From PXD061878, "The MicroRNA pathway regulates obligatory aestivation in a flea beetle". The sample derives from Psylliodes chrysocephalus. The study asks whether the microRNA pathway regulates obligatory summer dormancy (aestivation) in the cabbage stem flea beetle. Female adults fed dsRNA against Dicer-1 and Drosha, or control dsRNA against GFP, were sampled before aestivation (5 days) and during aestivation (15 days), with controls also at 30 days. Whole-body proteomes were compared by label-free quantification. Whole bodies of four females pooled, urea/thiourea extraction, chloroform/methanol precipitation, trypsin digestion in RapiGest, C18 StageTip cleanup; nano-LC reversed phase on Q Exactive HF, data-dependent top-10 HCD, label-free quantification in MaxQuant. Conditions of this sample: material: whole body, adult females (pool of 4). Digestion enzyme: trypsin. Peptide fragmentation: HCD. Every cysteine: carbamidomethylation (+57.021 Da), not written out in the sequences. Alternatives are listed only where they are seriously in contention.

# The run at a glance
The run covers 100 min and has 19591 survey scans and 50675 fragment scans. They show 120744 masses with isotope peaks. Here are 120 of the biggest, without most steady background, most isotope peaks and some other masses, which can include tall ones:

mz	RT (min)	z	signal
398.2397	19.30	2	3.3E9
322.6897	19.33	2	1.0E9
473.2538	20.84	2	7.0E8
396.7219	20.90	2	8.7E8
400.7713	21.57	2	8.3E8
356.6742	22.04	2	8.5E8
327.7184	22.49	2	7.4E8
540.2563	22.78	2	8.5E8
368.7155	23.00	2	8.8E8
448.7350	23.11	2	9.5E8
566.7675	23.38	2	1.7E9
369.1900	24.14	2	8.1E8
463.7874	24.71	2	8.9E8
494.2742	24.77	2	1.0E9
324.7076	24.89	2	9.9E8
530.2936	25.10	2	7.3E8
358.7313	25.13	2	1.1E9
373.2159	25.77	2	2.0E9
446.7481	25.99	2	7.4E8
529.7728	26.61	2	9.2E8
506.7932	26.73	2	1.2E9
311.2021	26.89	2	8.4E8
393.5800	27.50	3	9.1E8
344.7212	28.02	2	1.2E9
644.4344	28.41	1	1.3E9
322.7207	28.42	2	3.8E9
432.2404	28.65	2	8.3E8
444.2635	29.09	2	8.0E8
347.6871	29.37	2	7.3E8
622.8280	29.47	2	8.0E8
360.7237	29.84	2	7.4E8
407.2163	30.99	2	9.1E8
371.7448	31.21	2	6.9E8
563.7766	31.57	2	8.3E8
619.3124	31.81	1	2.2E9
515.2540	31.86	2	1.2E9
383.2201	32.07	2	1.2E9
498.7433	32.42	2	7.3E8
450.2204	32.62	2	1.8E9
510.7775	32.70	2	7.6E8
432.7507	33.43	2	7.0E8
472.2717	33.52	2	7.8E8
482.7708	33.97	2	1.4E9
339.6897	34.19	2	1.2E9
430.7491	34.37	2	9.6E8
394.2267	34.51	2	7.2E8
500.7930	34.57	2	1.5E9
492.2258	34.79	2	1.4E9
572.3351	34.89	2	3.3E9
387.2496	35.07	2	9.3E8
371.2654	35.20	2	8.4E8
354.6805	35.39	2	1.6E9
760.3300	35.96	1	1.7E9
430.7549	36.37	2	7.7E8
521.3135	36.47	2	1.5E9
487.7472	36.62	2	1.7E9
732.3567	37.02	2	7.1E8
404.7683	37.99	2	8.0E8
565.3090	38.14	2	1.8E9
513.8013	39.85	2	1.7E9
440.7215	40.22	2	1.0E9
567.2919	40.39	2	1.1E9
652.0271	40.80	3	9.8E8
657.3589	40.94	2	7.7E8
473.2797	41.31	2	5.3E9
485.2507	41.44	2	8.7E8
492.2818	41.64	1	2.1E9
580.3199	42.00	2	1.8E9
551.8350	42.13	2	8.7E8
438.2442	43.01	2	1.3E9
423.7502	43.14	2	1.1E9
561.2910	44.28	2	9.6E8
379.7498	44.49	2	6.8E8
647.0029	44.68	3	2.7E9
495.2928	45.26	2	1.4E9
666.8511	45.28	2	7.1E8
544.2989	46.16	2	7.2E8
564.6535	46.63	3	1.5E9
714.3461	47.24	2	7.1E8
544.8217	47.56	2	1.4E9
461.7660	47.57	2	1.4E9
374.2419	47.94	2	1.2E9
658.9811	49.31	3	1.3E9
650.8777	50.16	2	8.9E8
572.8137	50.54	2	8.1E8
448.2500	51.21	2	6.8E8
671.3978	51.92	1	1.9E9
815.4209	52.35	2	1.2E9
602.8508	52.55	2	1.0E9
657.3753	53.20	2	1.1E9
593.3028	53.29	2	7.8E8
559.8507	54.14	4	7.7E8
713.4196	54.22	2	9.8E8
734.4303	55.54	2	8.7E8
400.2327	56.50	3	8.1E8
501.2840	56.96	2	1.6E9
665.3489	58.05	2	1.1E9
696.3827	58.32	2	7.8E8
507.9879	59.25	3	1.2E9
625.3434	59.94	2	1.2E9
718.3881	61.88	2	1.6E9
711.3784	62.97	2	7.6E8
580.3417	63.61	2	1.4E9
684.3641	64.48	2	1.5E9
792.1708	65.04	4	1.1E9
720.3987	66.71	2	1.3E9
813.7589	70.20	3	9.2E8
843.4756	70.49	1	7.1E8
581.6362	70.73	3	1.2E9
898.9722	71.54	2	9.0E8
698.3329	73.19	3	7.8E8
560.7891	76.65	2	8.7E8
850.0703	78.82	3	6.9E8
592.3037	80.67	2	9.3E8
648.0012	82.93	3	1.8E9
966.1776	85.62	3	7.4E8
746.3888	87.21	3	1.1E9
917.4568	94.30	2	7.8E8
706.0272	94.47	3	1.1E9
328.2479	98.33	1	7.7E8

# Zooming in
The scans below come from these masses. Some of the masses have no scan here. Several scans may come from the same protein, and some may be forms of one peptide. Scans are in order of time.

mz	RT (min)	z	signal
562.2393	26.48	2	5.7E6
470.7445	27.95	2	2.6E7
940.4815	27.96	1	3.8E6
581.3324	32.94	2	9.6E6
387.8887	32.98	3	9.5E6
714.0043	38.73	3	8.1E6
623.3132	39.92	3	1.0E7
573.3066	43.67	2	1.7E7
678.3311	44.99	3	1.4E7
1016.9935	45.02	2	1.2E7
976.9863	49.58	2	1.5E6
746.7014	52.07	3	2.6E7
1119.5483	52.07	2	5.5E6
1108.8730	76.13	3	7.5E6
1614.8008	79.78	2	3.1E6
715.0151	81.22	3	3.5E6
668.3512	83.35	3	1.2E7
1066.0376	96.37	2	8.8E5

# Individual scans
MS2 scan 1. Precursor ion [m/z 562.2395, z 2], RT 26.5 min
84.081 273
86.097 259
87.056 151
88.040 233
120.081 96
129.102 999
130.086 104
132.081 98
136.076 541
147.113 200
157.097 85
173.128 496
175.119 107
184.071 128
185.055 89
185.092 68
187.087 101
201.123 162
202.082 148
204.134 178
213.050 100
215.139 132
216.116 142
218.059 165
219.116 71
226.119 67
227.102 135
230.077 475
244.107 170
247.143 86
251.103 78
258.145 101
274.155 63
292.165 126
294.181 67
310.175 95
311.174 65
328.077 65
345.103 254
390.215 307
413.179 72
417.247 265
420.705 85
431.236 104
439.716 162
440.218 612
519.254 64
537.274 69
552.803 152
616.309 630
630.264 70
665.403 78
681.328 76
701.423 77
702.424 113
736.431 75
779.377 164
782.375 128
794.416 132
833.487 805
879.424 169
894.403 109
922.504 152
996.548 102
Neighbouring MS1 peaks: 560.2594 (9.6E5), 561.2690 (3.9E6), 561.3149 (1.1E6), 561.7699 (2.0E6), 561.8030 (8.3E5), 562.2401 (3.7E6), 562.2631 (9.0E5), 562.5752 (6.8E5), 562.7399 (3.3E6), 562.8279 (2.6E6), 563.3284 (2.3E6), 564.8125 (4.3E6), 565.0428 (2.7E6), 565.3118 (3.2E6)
Fragment assignments: {"y1 +K": 147.113, "y2 +G": 204.134, "y3 +W": 390.215, "y4 +E": 519.254, "y5 +P": 616.309, "y6 +Y": 779.377, "y7 +D": 894.403, "b2 +ND": 230.077, "b3 +D": 345.103, "y1-18": 129.102, "y1-17": 130.086, "b2-17": 213.050, "b3-17": 328.077, "a1": 87.056, "a2": 202.082, "internal PEW": 413.179, "Imm-K-17": 84.081, "Imm-D": 88.040, "Imm-Y": 136.076}
First choice: NDDYPEWGK, probability 99%
From: Sterol carrier protein 2 (PSYICH_LOCUS1691, A0A9P0CAQ4)

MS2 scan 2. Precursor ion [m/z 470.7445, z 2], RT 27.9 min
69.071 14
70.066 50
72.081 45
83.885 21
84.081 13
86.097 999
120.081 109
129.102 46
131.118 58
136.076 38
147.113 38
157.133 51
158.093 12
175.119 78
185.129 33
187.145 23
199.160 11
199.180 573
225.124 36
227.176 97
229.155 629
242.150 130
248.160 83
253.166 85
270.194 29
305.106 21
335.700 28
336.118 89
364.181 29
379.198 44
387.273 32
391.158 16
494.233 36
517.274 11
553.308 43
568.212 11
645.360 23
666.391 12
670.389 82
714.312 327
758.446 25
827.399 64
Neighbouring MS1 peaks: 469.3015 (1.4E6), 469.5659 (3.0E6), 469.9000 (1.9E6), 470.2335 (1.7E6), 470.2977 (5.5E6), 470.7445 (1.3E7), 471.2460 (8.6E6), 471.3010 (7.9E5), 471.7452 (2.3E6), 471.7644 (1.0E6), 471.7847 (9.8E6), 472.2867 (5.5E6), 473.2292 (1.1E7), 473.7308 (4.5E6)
Fragment assignments: {"y1 +K": 147.113, "y2 +T": 248.160, "y3 +M": 379.198, "y4 +D": 494.233, "y6 +GY": 714.312, "y7 +I": 827.399, "b2 +II": 227.176, "y1-18": 129.102, "a2": 199.180, "internal GYD": 336.118, "Imm-K-17": 84.081, "Imm-L/I": 86.097, "Imm-Y": 136.076}
First choice: IIGYDMTK, probability 99%
From: Sterol carrier protein 2 (PSYICH_LOCUS1691, A0A9P0CAQ4)

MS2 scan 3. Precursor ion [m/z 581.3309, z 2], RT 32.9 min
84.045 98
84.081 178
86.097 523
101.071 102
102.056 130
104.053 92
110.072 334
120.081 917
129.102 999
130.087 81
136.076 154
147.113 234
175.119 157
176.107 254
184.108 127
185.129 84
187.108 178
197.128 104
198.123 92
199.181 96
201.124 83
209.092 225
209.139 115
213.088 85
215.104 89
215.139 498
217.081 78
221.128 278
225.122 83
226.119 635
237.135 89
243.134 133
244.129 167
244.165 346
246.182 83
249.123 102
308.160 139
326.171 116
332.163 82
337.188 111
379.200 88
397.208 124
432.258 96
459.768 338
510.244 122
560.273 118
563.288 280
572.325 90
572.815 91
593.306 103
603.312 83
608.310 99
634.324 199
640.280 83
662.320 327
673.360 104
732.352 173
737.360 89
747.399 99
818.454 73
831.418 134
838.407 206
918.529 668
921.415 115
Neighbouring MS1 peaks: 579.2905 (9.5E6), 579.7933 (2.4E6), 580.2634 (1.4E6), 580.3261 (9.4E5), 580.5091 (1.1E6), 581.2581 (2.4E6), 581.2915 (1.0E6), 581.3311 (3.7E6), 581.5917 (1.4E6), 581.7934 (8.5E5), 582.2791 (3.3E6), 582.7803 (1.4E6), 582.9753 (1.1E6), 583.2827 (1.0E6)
Fragment assignments: {"y1 +K": 147.113, "y2 +V": 246.182, "y8": 918.529, "y8^2": 459.768, "b2 +DK": 244.129, "y1-18": 129.102, "y1-17": 130.087, "b2-18": 226.119, "prec-18^2": 572.325, "prec-17^2": 572.815, "internal PDVTFI": 673.360, "Imm-K-17": 84.081, "Imm-L/I": 86.097, "Imm-F": 120.081}
First choice: DKPDVTFIVK, probability 90%
From: Sterol carrier protein 2 (PSYICH_LOCUS1691, A0A9P0CAQ4)
Probable co-eluting peptide: LAM[+15.9949]VEADLER, 2+, precursor 581.79. Ions: y1 175.119, b2 185.129, b3 332.163, b5 560.273, y5 603.312, y6 732.352, y7 831.418

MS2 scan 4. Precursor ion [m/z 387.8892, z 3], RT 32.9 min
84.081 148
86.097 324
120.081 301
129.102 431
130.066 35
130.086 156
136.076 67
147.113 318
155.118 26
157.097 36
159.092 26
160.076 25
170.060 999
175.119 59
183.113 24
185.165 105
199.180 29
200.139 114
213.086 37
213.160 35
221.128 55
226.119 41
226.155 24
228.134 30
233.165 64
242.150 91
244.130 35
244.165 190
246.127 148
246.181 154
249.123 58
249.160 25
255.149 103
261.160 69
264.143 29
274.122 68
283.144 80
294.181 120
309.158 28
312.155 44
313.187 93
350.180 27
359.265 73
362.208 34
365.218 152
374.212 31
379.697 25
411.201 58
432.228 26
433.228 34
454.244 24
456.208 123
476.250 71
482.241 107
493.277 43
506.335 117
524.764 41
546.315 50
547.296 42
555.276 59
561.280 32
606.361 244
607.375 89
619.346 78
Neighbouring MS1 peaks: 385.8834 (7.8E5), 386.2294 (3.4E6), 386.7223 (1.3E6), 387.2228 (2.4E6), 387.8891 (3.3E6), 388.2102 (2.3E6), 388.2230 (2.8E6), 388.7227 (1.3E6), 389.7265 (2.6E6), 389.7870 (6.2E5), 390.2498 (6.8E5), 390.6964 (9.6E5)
Same neutral mass as scan 3, at another charge and at about the same time. The peaks in common include scan 3's b2, y1 and y2.
Fragment assignments: {"y1 +K": 147.113, "y2 +V": 246.181, "y3 +I": 359.265, "y4 +F": 506.335, "y5 +T": 607.375, "b2 +DK": 244.130, "b4 +PD": 456.208, "b5 +V": 555.276, "y1-18": 129.102, "y1-17": 130.086, "b2-18": 226.119, "a3": 313.187, "internal PDV": 312.155, "internal TFI": 362.208, "Imm-K-17": 84.081, "Imm-L/I": 86.097, "Imm-F": 120.081}
First choice: DKPDVTFIVK, probability 99%
From: Sterol carrier protein 2 (PSYICH_LOCUS1691, A0A9P0CAQ4)

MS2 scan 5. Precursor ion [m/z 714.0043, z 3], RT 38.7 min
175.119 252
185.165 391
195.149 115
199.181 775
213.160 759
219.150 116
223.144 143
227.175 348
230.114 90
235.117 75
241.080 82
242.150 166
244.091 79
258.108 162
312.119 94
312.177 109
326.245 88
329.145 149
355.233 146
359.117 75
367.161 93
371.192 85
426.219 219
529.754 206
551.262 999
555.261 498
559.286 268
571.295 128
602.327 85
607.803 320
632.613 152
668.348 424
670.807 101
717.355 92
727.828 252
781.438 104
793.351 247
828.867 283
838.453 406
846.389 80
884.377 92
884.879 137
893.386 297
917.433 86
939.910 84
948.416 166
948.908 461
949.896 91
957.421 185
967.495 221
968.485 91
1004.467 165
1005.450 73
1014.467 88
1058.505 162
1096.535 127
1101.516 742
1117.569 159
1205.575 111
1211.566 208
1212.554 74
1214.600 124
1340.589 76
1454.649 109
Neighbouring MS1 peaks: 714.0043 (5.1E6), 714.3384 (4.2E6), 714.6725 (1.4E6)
Fragment assignments: {"y1 +R": 175.119, "y2 +H": 312.177, "y3 +N": 426.219, "y4 +E": 555.261, "y5 +I": 668.348, "y6 +L": 781.438, "y7 +G": 838.453, "y8 +E": 967.495, "y9 +E": 1096.535, "y10 +D": 1211.566, "y11^2 +E": 670.807, "y12 +N": 1454.649, "y12^2": 727.828, "y13^2 +M": 793.351, "y14^2 +A": 828.867, "y15^2 +E": 893.386, "y16^2 +Q": 957.421, "b2 +IL": 227.175, "b3 +Q": 355.233, "y15-18^2": 884.377, "y15-17^2": 884.879, "y16-18^2": 948.416, "y16-17^2": 948.908, "y17-17^2": 1005.450, "a2": 199.181, "internal QE-28": 230.114, "internal LQ": 242.150, "internal NE": 244.091, "internal QE": 258.108, "internal QEA": 329.145, "internal NED": 359.117, "internal LQE": 371.192}
First choice: ILQEAMNEDEEGLIENHR, probability 99%
From: Sterol carrier protein 2 (PSYICH_LOCUS1691, A0A9P0CAQ4)

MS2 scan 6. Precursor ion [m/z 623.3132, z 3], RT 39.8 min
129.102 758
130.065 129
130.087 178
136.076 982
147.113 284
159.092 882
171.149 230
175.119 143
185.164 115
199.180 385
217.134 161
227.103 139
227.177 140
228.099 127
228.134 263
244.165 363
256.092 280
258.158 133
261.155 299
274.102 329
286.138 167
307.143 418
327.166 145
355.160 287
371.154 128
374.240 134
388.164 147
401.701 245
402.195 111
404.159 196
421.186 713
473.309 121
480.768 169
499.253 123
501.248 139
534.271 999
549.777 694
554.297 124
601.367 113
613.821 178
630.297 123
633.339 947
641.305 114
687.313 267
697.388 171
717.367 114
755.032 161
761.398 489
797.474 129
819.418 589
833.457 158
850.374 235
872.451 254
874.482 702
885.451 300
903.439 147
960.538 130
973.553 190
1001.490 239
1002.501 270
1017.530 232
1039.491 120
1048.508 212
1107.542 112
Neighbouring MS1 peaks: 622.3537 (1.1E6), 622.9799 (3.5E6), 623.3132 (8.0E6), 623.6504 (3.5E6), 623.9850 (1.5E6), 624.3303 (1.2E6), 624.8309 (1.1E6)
Fragment assignments: {"y1 +K": 147.113, "y2 +C": 307.143, "y3 +N": 421.186, "y4 +I": 534.271, "y5 +V": 633.339, "y6 +W": 819.418, "b7": 697.388, "b9 +MG": 885.451, "b10 +Y": 1048.508, "y1-18": 129.102, "y1-17": 130.087, "y3-17": 404.159, "y6-17^2": 401.701, "a2": 171.149, "internal IN": 228.134, "internal SGE-18": 256.092, "internal SGE": 274.102, "internal PSGE": 371.154, "internal INC": 388.164, "Imm-Y": 136.076, "Imm-W": 159.092}
First choice: VVKPSGEMGYWVINCK isolated at M+1, probability 99%
From: Sterol carrier protein 2 (PSYICH_LOCUS1691, A0A9P0CAQ4)

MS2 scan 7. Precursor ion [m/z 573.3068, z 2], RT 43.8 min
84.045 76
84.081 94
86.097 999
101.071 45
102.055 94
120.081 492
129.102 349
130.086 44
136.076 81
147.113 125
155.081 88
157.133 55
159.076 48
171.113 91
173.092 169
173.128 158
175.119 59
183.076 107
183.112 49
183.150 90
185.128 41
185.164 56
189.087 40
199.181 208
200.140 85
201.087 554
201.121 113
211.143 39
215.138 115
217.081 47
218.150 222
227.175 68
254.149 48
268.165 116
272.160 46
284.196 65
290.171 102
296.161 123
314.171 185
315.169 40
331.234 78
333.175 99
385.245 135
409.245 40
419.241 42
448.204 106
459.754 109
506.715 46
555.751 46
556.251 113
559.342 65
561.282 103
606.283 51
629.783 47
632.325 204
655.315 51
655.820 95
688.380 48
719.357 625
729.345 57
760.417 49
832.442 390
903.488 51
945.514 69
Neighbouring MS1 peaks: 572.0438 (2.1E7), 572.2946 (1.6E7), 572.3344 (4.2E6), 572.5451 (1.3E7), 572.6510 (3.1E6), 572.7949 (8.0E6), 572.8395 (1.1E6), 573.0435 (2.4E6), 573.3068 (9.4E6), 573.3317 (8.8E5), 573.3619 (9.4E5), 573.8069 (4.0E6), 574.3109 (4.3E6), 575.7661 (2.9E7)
Fragment assignments: {"y1 +K": 147.113, "y2 +A": 218.150, "y3 +D": 333.175, "y4 +D": 448.204, "y5 +L": 561.282, "y6 +A": 632.325, "y7 +S": 719.357, "y8 +L": 832.442, "b2 +EA": 201.087, "b3 +I": 314.171, "y1-18": 129.102, "y1-17": 130.086, "y2-18": 200.140, "y2-17": 201.121, "y3-18": 315.169, "b2-18": 183.076, "b3-18": 296.161, "b4-18": 409.245, "a1": 102.055, "a2": 173.092, "internal AI-28": 157.133, "internal SA": 159.076, "internal AI": 185.128, "internal IL-28": 199.181, "internal IL": 227.175, "internal LSA-18": 254.149, "internal LSA": 272.160, "internal AILS": 385.245, "Imm-E-18": 84.045, "Imm-K-17": 84.081, "Imm-L/I": 86.097}
First choice: EAILSALDDAK, probability 99%
From: Sterol carrier protein 2 (PSYICH_LOCUS1691, A0A9P0CAQ4)

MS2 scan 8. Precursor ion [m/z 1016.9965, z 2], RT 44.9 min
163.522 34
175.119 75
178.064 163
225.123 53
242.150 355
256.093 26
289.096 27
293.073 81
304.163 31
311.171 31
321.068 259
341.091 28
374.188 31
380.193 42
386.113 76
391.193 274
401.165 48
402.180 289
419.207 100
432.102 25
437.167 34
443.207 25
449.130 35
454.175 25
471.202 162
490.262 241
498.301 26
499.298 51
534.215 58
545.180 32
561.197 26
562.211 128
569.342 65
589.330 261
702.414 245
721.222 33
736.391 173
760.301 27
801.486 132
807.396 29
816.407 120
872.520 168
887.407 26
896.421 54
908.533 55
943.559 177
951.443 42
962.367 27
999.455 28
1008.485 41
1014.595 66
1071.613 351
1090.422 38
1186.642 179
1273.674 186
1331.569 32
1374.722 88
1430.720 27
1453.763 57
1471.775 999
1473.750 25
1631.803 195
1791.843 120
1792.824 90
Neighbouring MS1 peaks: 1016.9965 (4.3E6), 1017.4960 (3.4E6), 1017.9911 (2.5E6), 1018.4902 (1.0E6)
Fragment assignments: {"y1 +R": 175.119, "y2 +E": 304.163, "y3 +S": 391.193, "y4 +V": 490.262, "y5 +V": 589.330, "y6 +I": 702.414, "y7 +V": 801.486, "y8 +A": 872.520, "y9 +A": 943.559, "y10 +A": 1014.595, "y11 +G": 1071.613, "y12 +D": 1186.642, "y13 +S": 1273.674, "y14 +T": 1374.722, "y15 +P": 1471.775, "y15^2": 736.391, "y16 +C": 1631.803, "y16^2": 816.407, "y17 +C": 1791.843, "y17^2": 896.421, "b2 +LQ": 242.150, "b3 +C": 402.180, "b4 +C": 562.211, "b8": 962.367, "b10 +GA": 1090.422, "b13 +AAV": 1331.569, "y15-18": 1453.763, "y16-18^2": 807.396, "y18-18^2": 951.443, "b2-17": 225.123, "b4-17": 545.180, "a3": 374.188, "a4": 534.215, "prec-17^2": 1008.485, "internal QC": 289.096, "internal CC-28": 293.073, "internal CC": 321.068, "internal PTSD": 401.165, "internal QCC": 449.130}
First choice: LQCCPTSDGAAAVIVVSER, probability 99%
From: Sterol carrier protein 2 (PSYICH_LOCUS1691, A0A9P0CAQ4)

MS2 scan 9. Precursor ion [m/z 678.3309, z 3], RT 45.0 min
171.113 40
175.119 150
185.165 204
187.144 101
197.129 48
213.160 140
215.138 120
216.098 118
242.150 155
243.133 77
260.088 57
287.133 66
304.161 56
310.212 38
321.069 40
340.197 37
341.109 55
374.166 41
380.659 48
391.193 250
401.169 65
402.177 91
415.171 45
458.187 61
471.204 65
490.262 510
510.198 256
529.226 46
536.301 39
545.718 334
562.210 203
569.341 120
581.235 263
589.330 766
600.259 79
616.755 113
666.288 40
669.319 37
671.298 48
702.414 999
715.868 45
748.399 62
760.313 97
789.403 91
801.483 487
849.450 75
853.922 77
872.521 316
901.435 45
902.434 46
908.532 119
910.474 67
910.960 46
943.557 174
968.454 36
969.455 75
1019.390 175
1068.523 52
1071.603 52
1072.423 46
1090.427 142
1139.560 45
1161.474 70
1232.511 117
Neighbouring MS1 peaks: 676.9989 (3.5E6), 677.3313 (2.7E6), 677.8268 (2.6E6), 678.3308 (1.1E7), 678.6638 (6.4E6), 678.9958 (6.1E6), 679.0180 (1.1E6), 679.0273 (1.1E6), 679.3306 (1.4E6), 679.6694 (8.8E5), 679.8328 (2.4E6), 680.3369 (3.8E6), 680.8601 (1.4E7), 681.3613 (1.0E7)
The same neutral mass as scan 8, at another charge and at about the same time. Shared peaks include that scan's y2, y3, y4, y5, y6, y7, y8 and y9.
Fragment assignments: {"y1 +R": 175.119, "y2 +E": 304.161, "y3 +S": 391.193, "y4 +V": 490.262, "y5 +V": 589.330, "y6 +I": 702.414, "y7 +V": 801.483, "y8 +A": 872.521, "y9 +A": 943.557, "b2 +LQ": 242.150, "b3 +C": 402.177, "b4 +C": 562.210, "b6 +PT": 760.313, "b9 +SDG": 1019.390, "b10 +A": 1090.427, "b11 +A": 1161.474, "b12 +A": 1232.511, "y2-17": 287.133, "y3-17": 374.166, "b10-18": 1072.423, "internal AV": 171.113, "internal VI-28": 185.165, "internal VI": 213.160, "internal SDG": 260.088, "internal CC": 321.069, "internal PTSD": 401.169, "internal PTSDG": 458.187, "internal PTSDGA": 529.226}
First choice: LQCCPTSDGAAAVIVVSER, probability 99%
From: Sterol carrier protein 2 (PSYICH_LOCUS1691, A0A9P0CAQ4)

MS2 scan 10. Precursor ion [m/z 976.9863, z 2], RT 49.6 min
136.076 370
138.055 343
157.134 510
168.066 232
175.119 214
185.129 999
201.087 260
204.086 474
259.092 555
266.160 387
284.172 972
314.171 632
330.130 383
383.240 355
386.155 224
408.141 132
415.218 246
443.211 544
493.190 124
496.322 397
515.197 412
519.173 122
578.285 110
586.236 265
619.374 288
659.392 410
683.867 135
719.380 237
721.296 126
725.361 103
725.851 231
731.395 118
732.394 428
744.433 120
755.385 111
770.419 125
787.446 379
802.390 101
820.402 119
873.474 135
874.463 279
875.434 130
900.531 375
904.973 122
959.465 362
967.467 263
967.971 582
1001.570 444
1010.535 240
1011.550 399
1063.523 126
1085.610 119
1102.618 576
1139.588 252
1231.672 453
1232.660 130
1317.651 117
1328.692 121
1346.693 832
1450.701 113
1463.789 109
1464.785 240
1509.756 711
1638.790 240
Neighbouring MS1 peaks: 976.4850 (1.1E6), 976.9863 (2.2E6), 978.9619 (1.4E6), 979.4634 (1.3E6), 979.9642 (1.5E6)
Fragment assignments: none made
First choice: unidentified

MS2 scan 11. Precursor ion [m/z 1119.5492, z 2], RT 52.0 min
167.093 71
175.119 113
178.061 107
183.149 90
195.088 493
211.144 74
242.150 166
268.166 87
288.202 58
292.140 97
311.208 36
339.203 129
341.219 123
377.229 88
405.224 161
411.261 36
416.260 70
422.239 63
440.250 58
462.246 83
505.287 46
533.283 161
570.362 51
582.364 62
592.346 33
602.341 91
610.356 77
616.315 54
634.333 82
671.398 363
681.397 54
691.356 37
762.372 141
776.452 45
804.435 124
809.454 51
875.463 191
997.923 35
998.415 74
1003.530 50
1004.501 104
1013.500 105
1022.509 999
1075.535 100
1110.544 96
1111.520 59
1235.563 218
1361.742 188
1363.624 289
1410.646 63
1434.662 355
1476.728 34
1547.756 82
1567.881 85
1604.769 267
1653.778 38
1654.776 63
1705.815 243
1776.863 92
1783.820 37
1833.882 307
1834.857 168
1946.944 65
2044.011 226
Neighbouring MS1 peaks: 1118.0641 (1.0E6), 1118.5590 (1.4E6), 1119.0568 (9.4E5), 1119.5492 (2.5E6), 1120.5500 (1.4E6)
Fragment assignments: {"y1 +R": 175.119, "y2 +L": 288.202, "y3 +Q": 416.260, "y4 +W": 602.341, "y5 +C": 762.372, "y7 +EL": 1004.501, "y8 +A": 1075.535, "y9 +C": 1235.563, "y11 +AQ": 1434.662, "y12 +L": 1547.756, "y13 +G": 1604.769, "y14 +T": 1705.815, "y15 +A": 1776.863, "y16 +G": 1833.882, "y17 +L": 1946.944, "y18 +P": 2044.011, "y18^2": 1022.509, "b2 +GH": 195.088, "b3 +P": 292.140, "b4 +L": 405.224, "b5 +G": 462.246, "b6 +A": 533.283, "b7 +T": 634.333, "b8 +G": 691.356, "b9 +L": 804.435, "b10 +A": 875.463, "b11 +Q": 1003.530, "b14 +CAE": 1363.624, "b15 +L": 1476.728, "y18-18^2": 1013.500, "b7-18": 616.315, "a2": 167.093, "a4": 377.229, "a6": 505.287, "prec-18^2": 1110.544, "internal PL-28": 183.149, "internal PL": 211.144, "internal QL": 242.150, "internal PLG": 268.166, "internal PLGA": 339.203, "internal PLGAT": 440.250}
First choice: GHPLGATGLAQCAELCWQLR, probability 99%
From: Sterol carrier protein 2 (PSYICH_LOCUS1691, A0A9P0CAQ4)

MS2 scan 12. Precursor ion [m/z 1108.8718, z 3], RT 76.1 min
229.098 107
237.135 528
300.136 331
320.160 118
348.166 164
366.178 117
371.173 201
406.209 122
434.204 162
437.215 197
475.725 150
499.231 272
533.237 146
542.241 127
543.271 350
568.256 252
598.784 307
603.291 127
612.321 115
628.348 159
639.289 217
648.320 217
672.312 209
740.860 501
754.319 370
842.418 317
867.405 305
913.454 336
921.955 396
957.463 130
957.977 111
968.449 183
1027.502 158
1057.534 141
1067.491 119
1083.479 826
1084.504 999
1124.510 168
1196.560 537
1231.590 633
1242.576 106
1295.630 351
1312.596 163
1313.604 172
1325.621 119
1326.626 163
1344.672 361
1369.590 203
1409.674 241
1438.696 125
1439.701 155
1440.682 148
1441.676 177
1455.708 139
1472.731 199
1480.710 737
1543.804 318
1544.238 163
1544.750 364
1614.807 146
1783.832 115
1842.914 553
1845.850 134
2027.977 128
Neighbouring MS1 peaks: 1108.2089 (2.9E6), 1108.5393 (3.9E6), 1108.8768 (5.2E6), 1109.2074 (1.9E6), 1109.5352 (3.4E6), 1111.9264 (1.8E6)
Fragment assignments: {"y3 +MQK": 406.209, "y4 +H": 543.271, "y5 +E": 672.312, "y7 +GI": 842.418, "y8 +A": 913.454, "y9 +N": 1027.502, "y11 +FG": 1231.590, "y12 +L": 1344.672, "y13 +Q": 1472.731, "y15 +AA": 1614.807, "y17 +PM": 1842.914, "y17^2": 921.955, "y18^2 +A": 957.463, "y19 +N": 2027.977, "b2 +HV": 237.135, "b3 +E": 366.178, "b4 +A": 437.215, "b5 +M": 568.256, "b6 +A": 639.289, "b7 +D": 754.319, "b8 +L": 867.405, "b8^2": 434.204, "b9 +T": 968.449, "b10 +D": 1083.479, "b10^2": 542.241, "b11 +I": 1196.560, "b11^2": 598.784, "b12 +V": 1295.630, "b12^2": 648.320, "b13 +N": 1409.674, "b14 +A": 1480.710, "b14^2": 740.860, "y10-17": 1067.491, "y13-17": 1455.708, "b3-18": 348.166, "b9-18^2": 475.725, "b10-18^2": 533.237, "internal PM": 229.098, "internal APM": 300.136, "internal APMA": 371.173, "internal PMAAQ": 499.231, "internal PMAAQL": 612.321}
First choice: HVEAMADLTDIVNAPMAAQLFGNAGIEHMQK isolated at M+2, probability 99%
From: Sterol carrier protein 2 (PSYICH_LOCUS1691, A0A9P0CAQ4)

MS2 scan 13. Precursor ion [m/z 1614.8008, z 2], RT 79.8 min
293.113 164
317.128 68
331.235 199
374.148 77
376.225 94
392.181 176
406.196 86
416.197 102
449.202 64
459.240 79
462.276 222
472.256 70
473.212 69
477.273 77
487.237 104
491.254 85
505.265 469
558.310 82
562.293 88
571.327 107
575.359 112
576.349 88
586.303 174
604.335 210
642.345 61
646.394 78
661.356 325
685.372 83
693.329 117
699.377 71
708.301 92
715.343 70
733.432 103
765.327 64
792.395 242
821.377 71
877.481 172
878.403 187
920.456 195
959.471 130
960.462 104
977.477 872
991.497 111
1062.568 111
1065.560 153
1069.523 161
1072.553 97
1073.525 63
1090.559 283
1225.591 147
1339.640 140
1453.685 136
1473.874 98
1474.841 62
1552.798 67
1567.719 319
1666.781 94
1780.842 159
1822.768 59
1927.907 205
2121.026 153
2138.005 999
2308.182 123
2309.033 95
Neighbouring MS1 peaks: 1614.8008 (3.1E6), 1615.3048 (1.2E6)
Fragment assignments: {"y3 +LAK": 331.235, "y4 +M": 462.276, "y5 +L": 575.359, "y6 +A": 646.394, "y7 +S": 733.432, "y9 +GS": 877.481, "y11 +ST": 1065.560, "y12 +C": 1225.591, "y13 +N": 1339.640, "y14 +N": 1453.685, "y15 +N": 1567.719, "y16 +V": 1666.781, "y17 +N": 1780.842, "y18 +F": 1927.907, "y20^2 +PI": 1069.523, "b3 +VIY": 376.225, "b4 +E": 505.265, "b5 +V": 604.335, "b6 +G": 661.356, "b7 +M": 792.395, "b8 +Q": 920.456, "b9 +G": 977.477, "b10 +I": 1090.559, "y20-17": 2121.026, "b9-18": 959.471, "b9-17": 960.462, "b10-18": 1072.553, "b10-17": 1073.525, "a4": 477.273, "a10": 1062.568, "internal YE": 293.113, "internal GMQ": 317.128, "internal GMQG": 374.148, "internal YEV": 392.181, "internal IYE": 406.196, "internal VGMQ": 416.197, "internal YEVG": 449.202, "internal PIFN": 472.256, "internal PIFNV": 571.327, "internal PIFNVN": 685.372}
First choice: VIYEVGMQGIPIFNVNNNCSTGSSALMLAK isolated at M+1, probability 99%
From: Sterol carrier protein 2 (PSYICH_LOCUS1691, A0A9P0CAQ4)

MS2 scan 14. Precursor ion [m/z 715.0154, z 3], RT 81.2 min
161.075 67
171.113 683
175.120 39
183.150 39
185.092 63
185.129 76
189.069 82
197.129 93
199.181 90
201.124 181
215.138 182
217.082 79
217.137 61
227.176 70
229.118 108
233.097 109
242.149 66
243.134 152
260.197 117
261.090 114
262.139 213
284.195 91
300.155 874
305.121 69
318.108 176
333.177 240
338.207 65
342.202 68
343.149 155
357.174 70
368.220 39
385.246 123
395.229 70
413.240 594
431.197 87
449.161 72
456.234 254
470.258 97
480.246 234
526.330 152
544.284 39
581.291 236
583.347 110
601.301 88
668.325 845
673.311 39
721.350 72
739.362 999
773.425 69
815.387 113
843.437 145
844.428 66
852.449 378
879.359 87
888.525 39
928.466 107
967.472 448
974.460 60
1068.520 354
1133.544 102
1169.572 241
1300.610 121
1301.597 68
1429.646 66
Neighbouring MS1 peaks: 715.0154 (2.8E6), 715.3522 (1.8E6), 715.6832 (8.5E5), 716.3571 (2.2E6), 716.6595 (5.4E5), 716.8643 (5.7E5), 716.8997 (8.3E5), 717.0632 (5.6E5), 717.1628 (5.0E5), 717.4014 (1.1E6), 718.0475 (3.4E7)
Fragment assignments: {"y2 +DK": 262.139, "y3 +A": 333.177, "y4 +F": 480.246, "y5 +T": 581.291, "y6 +S": 668.325, "y7 +A": 739.362, "y8 +L": 852.449, "y9 +D": 967.472, "y10 +T": 1068.520, "y11 +T": 1169.572, "y12 +M": 1300.610, "y13 +E": 1429.646, "b2 +AV": 171.113, "b3 +E": 300.155, "b4 +I": 413.240, "b6 +LG": 583.347, "b9 +MEM": 974.460, "y7-18": 721.350, "b4-18": 395.229, "a4": 385.246, "internal GM-28": 161.075, "internal LA": 185.129, "internal GM": 189.069, "internal IL-28": 199.181, "internal VE-28": 201.124, "internal EI-28": 215.138, "internal TD": 217.082, "internal IL": 227.176, "internal VE": 229.118, "internal MT": 233.097, "internal EI": 243.134, "internal ME": 261.090, "internal ILG": 284.195, "internal VEI": 342.202, "internal LGME": 431.197}
First choice: AVEILGMEMTTDLASTFADK, probability 99%
From: Sterol carrier protein 2 (PSYICH_LOCUS1691, A0A9P0CAQ4)

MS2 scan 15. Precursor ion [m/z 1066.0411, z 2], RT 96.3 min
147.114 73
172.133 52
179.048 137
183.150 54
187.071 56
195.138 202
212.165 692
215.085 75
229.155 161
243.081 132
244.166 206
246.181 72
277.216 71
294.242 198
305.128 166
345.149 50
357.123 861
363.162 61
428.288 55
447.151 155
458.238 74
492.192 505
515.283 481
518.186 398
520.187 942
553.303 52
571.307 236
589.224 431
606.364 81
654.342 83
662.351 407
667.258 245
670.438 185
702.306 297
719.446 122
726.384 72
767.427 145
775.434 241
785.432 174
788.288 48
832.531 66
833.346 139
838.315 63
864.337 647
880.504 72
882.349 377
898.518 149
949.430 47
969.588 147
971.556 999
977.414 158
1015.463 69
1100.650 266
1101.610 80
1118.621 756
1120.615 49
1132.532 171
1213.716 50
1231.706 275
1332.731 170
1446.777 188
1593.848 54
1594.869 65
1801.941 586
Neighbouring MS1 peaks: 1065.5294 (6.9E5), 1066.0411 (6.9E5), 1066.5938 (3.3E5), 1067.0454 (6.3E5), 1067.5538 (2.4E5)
Fragment assignments: none made
First choice: none found

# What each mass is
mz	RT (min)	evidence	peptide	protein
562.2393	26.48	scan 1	NDDYPEWGK	Sterol carrier protein 2 (A0A9P0CAQ4)
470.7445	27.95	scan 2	IIGYDMTK	Sterol carrier protein 2 (A0A9P0CAQ4)
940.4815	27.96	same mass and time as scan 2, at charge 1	IIGYDMTK	Sterol carrier protein 2 (A0A9P0CAQ4)
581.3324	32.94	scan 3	DKPDVTFIVK	Sterol carrier protein 2 (A0A9P0CAQ4)
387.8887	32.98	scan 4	DKPDVTFIVK	Sterol carrier protein 2 (A0A9P0CAQ4)
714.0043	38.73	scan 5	ILQEAMNEDEEGLIENHR	Sterol carrier protein 2 (A0A9P0CAQ4)
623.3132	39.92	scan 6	VVKPSGEMGYWVINCK isolated at M+1	Sterol carrier protein 2 (A0A9P0CAQ4)
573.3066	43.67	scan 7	EAILSALDDAK	Sterol carrier protein 2 (A0A9P0CAQ4)
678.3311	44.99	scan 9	LQCCPTSDGAAAVIVVSER	Sterol carrier protein 2 (A0A9P0CAQ4)
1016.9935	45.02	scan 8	LQCCPTSDGAAAVIVVSER	Sterol carrier protein 2 (A0A9P0CAQ4)
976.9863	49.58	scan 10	unknown	-
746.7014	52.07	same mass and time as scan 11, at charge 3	GHPLGATGLAQCAELCWQLR	Sterol carrier protein 2 (A0A9P0CAQ4)
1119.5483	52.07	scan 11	GHPLGATGLAQCAELCWQLR	Sterol carrier protein 2 (A0A9P0CAQ4)
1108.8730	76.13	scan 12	HVEAMADLTDIVNAPMAAQLFGNAGIEHMQK isolated at M+2	Sterol carrier protein 2 (A0A9P0CAQ4)
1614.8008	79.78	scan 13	VIYEVGMQGIPIFNVNNNCSTGSSALMLAK isolated at M+1	Sterol carrier protein 2 (A0A9P0CAQ4)
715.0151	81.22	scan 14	AVEILGMEMTTDLASTFADK	Sterol carrier protein 2 (A0A9P0CAQ4)
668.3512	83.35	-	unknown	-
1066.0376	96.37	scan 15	unknown	-

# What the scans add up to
- Scans 1, 2, 3, 4, 5, 6, 7, 8, 9, 11, 12, 13 and 14: 11 peptides of Sterol carrier protein 2 (PSYICH_LOCUS1691, A0A9P0CAQ4). These scans cover residues 21-40, 64-93, 131-161, 210-228, 239-258, 263-270, 342-361, 428-445, 452-467 and 479-488 of its 541 residues.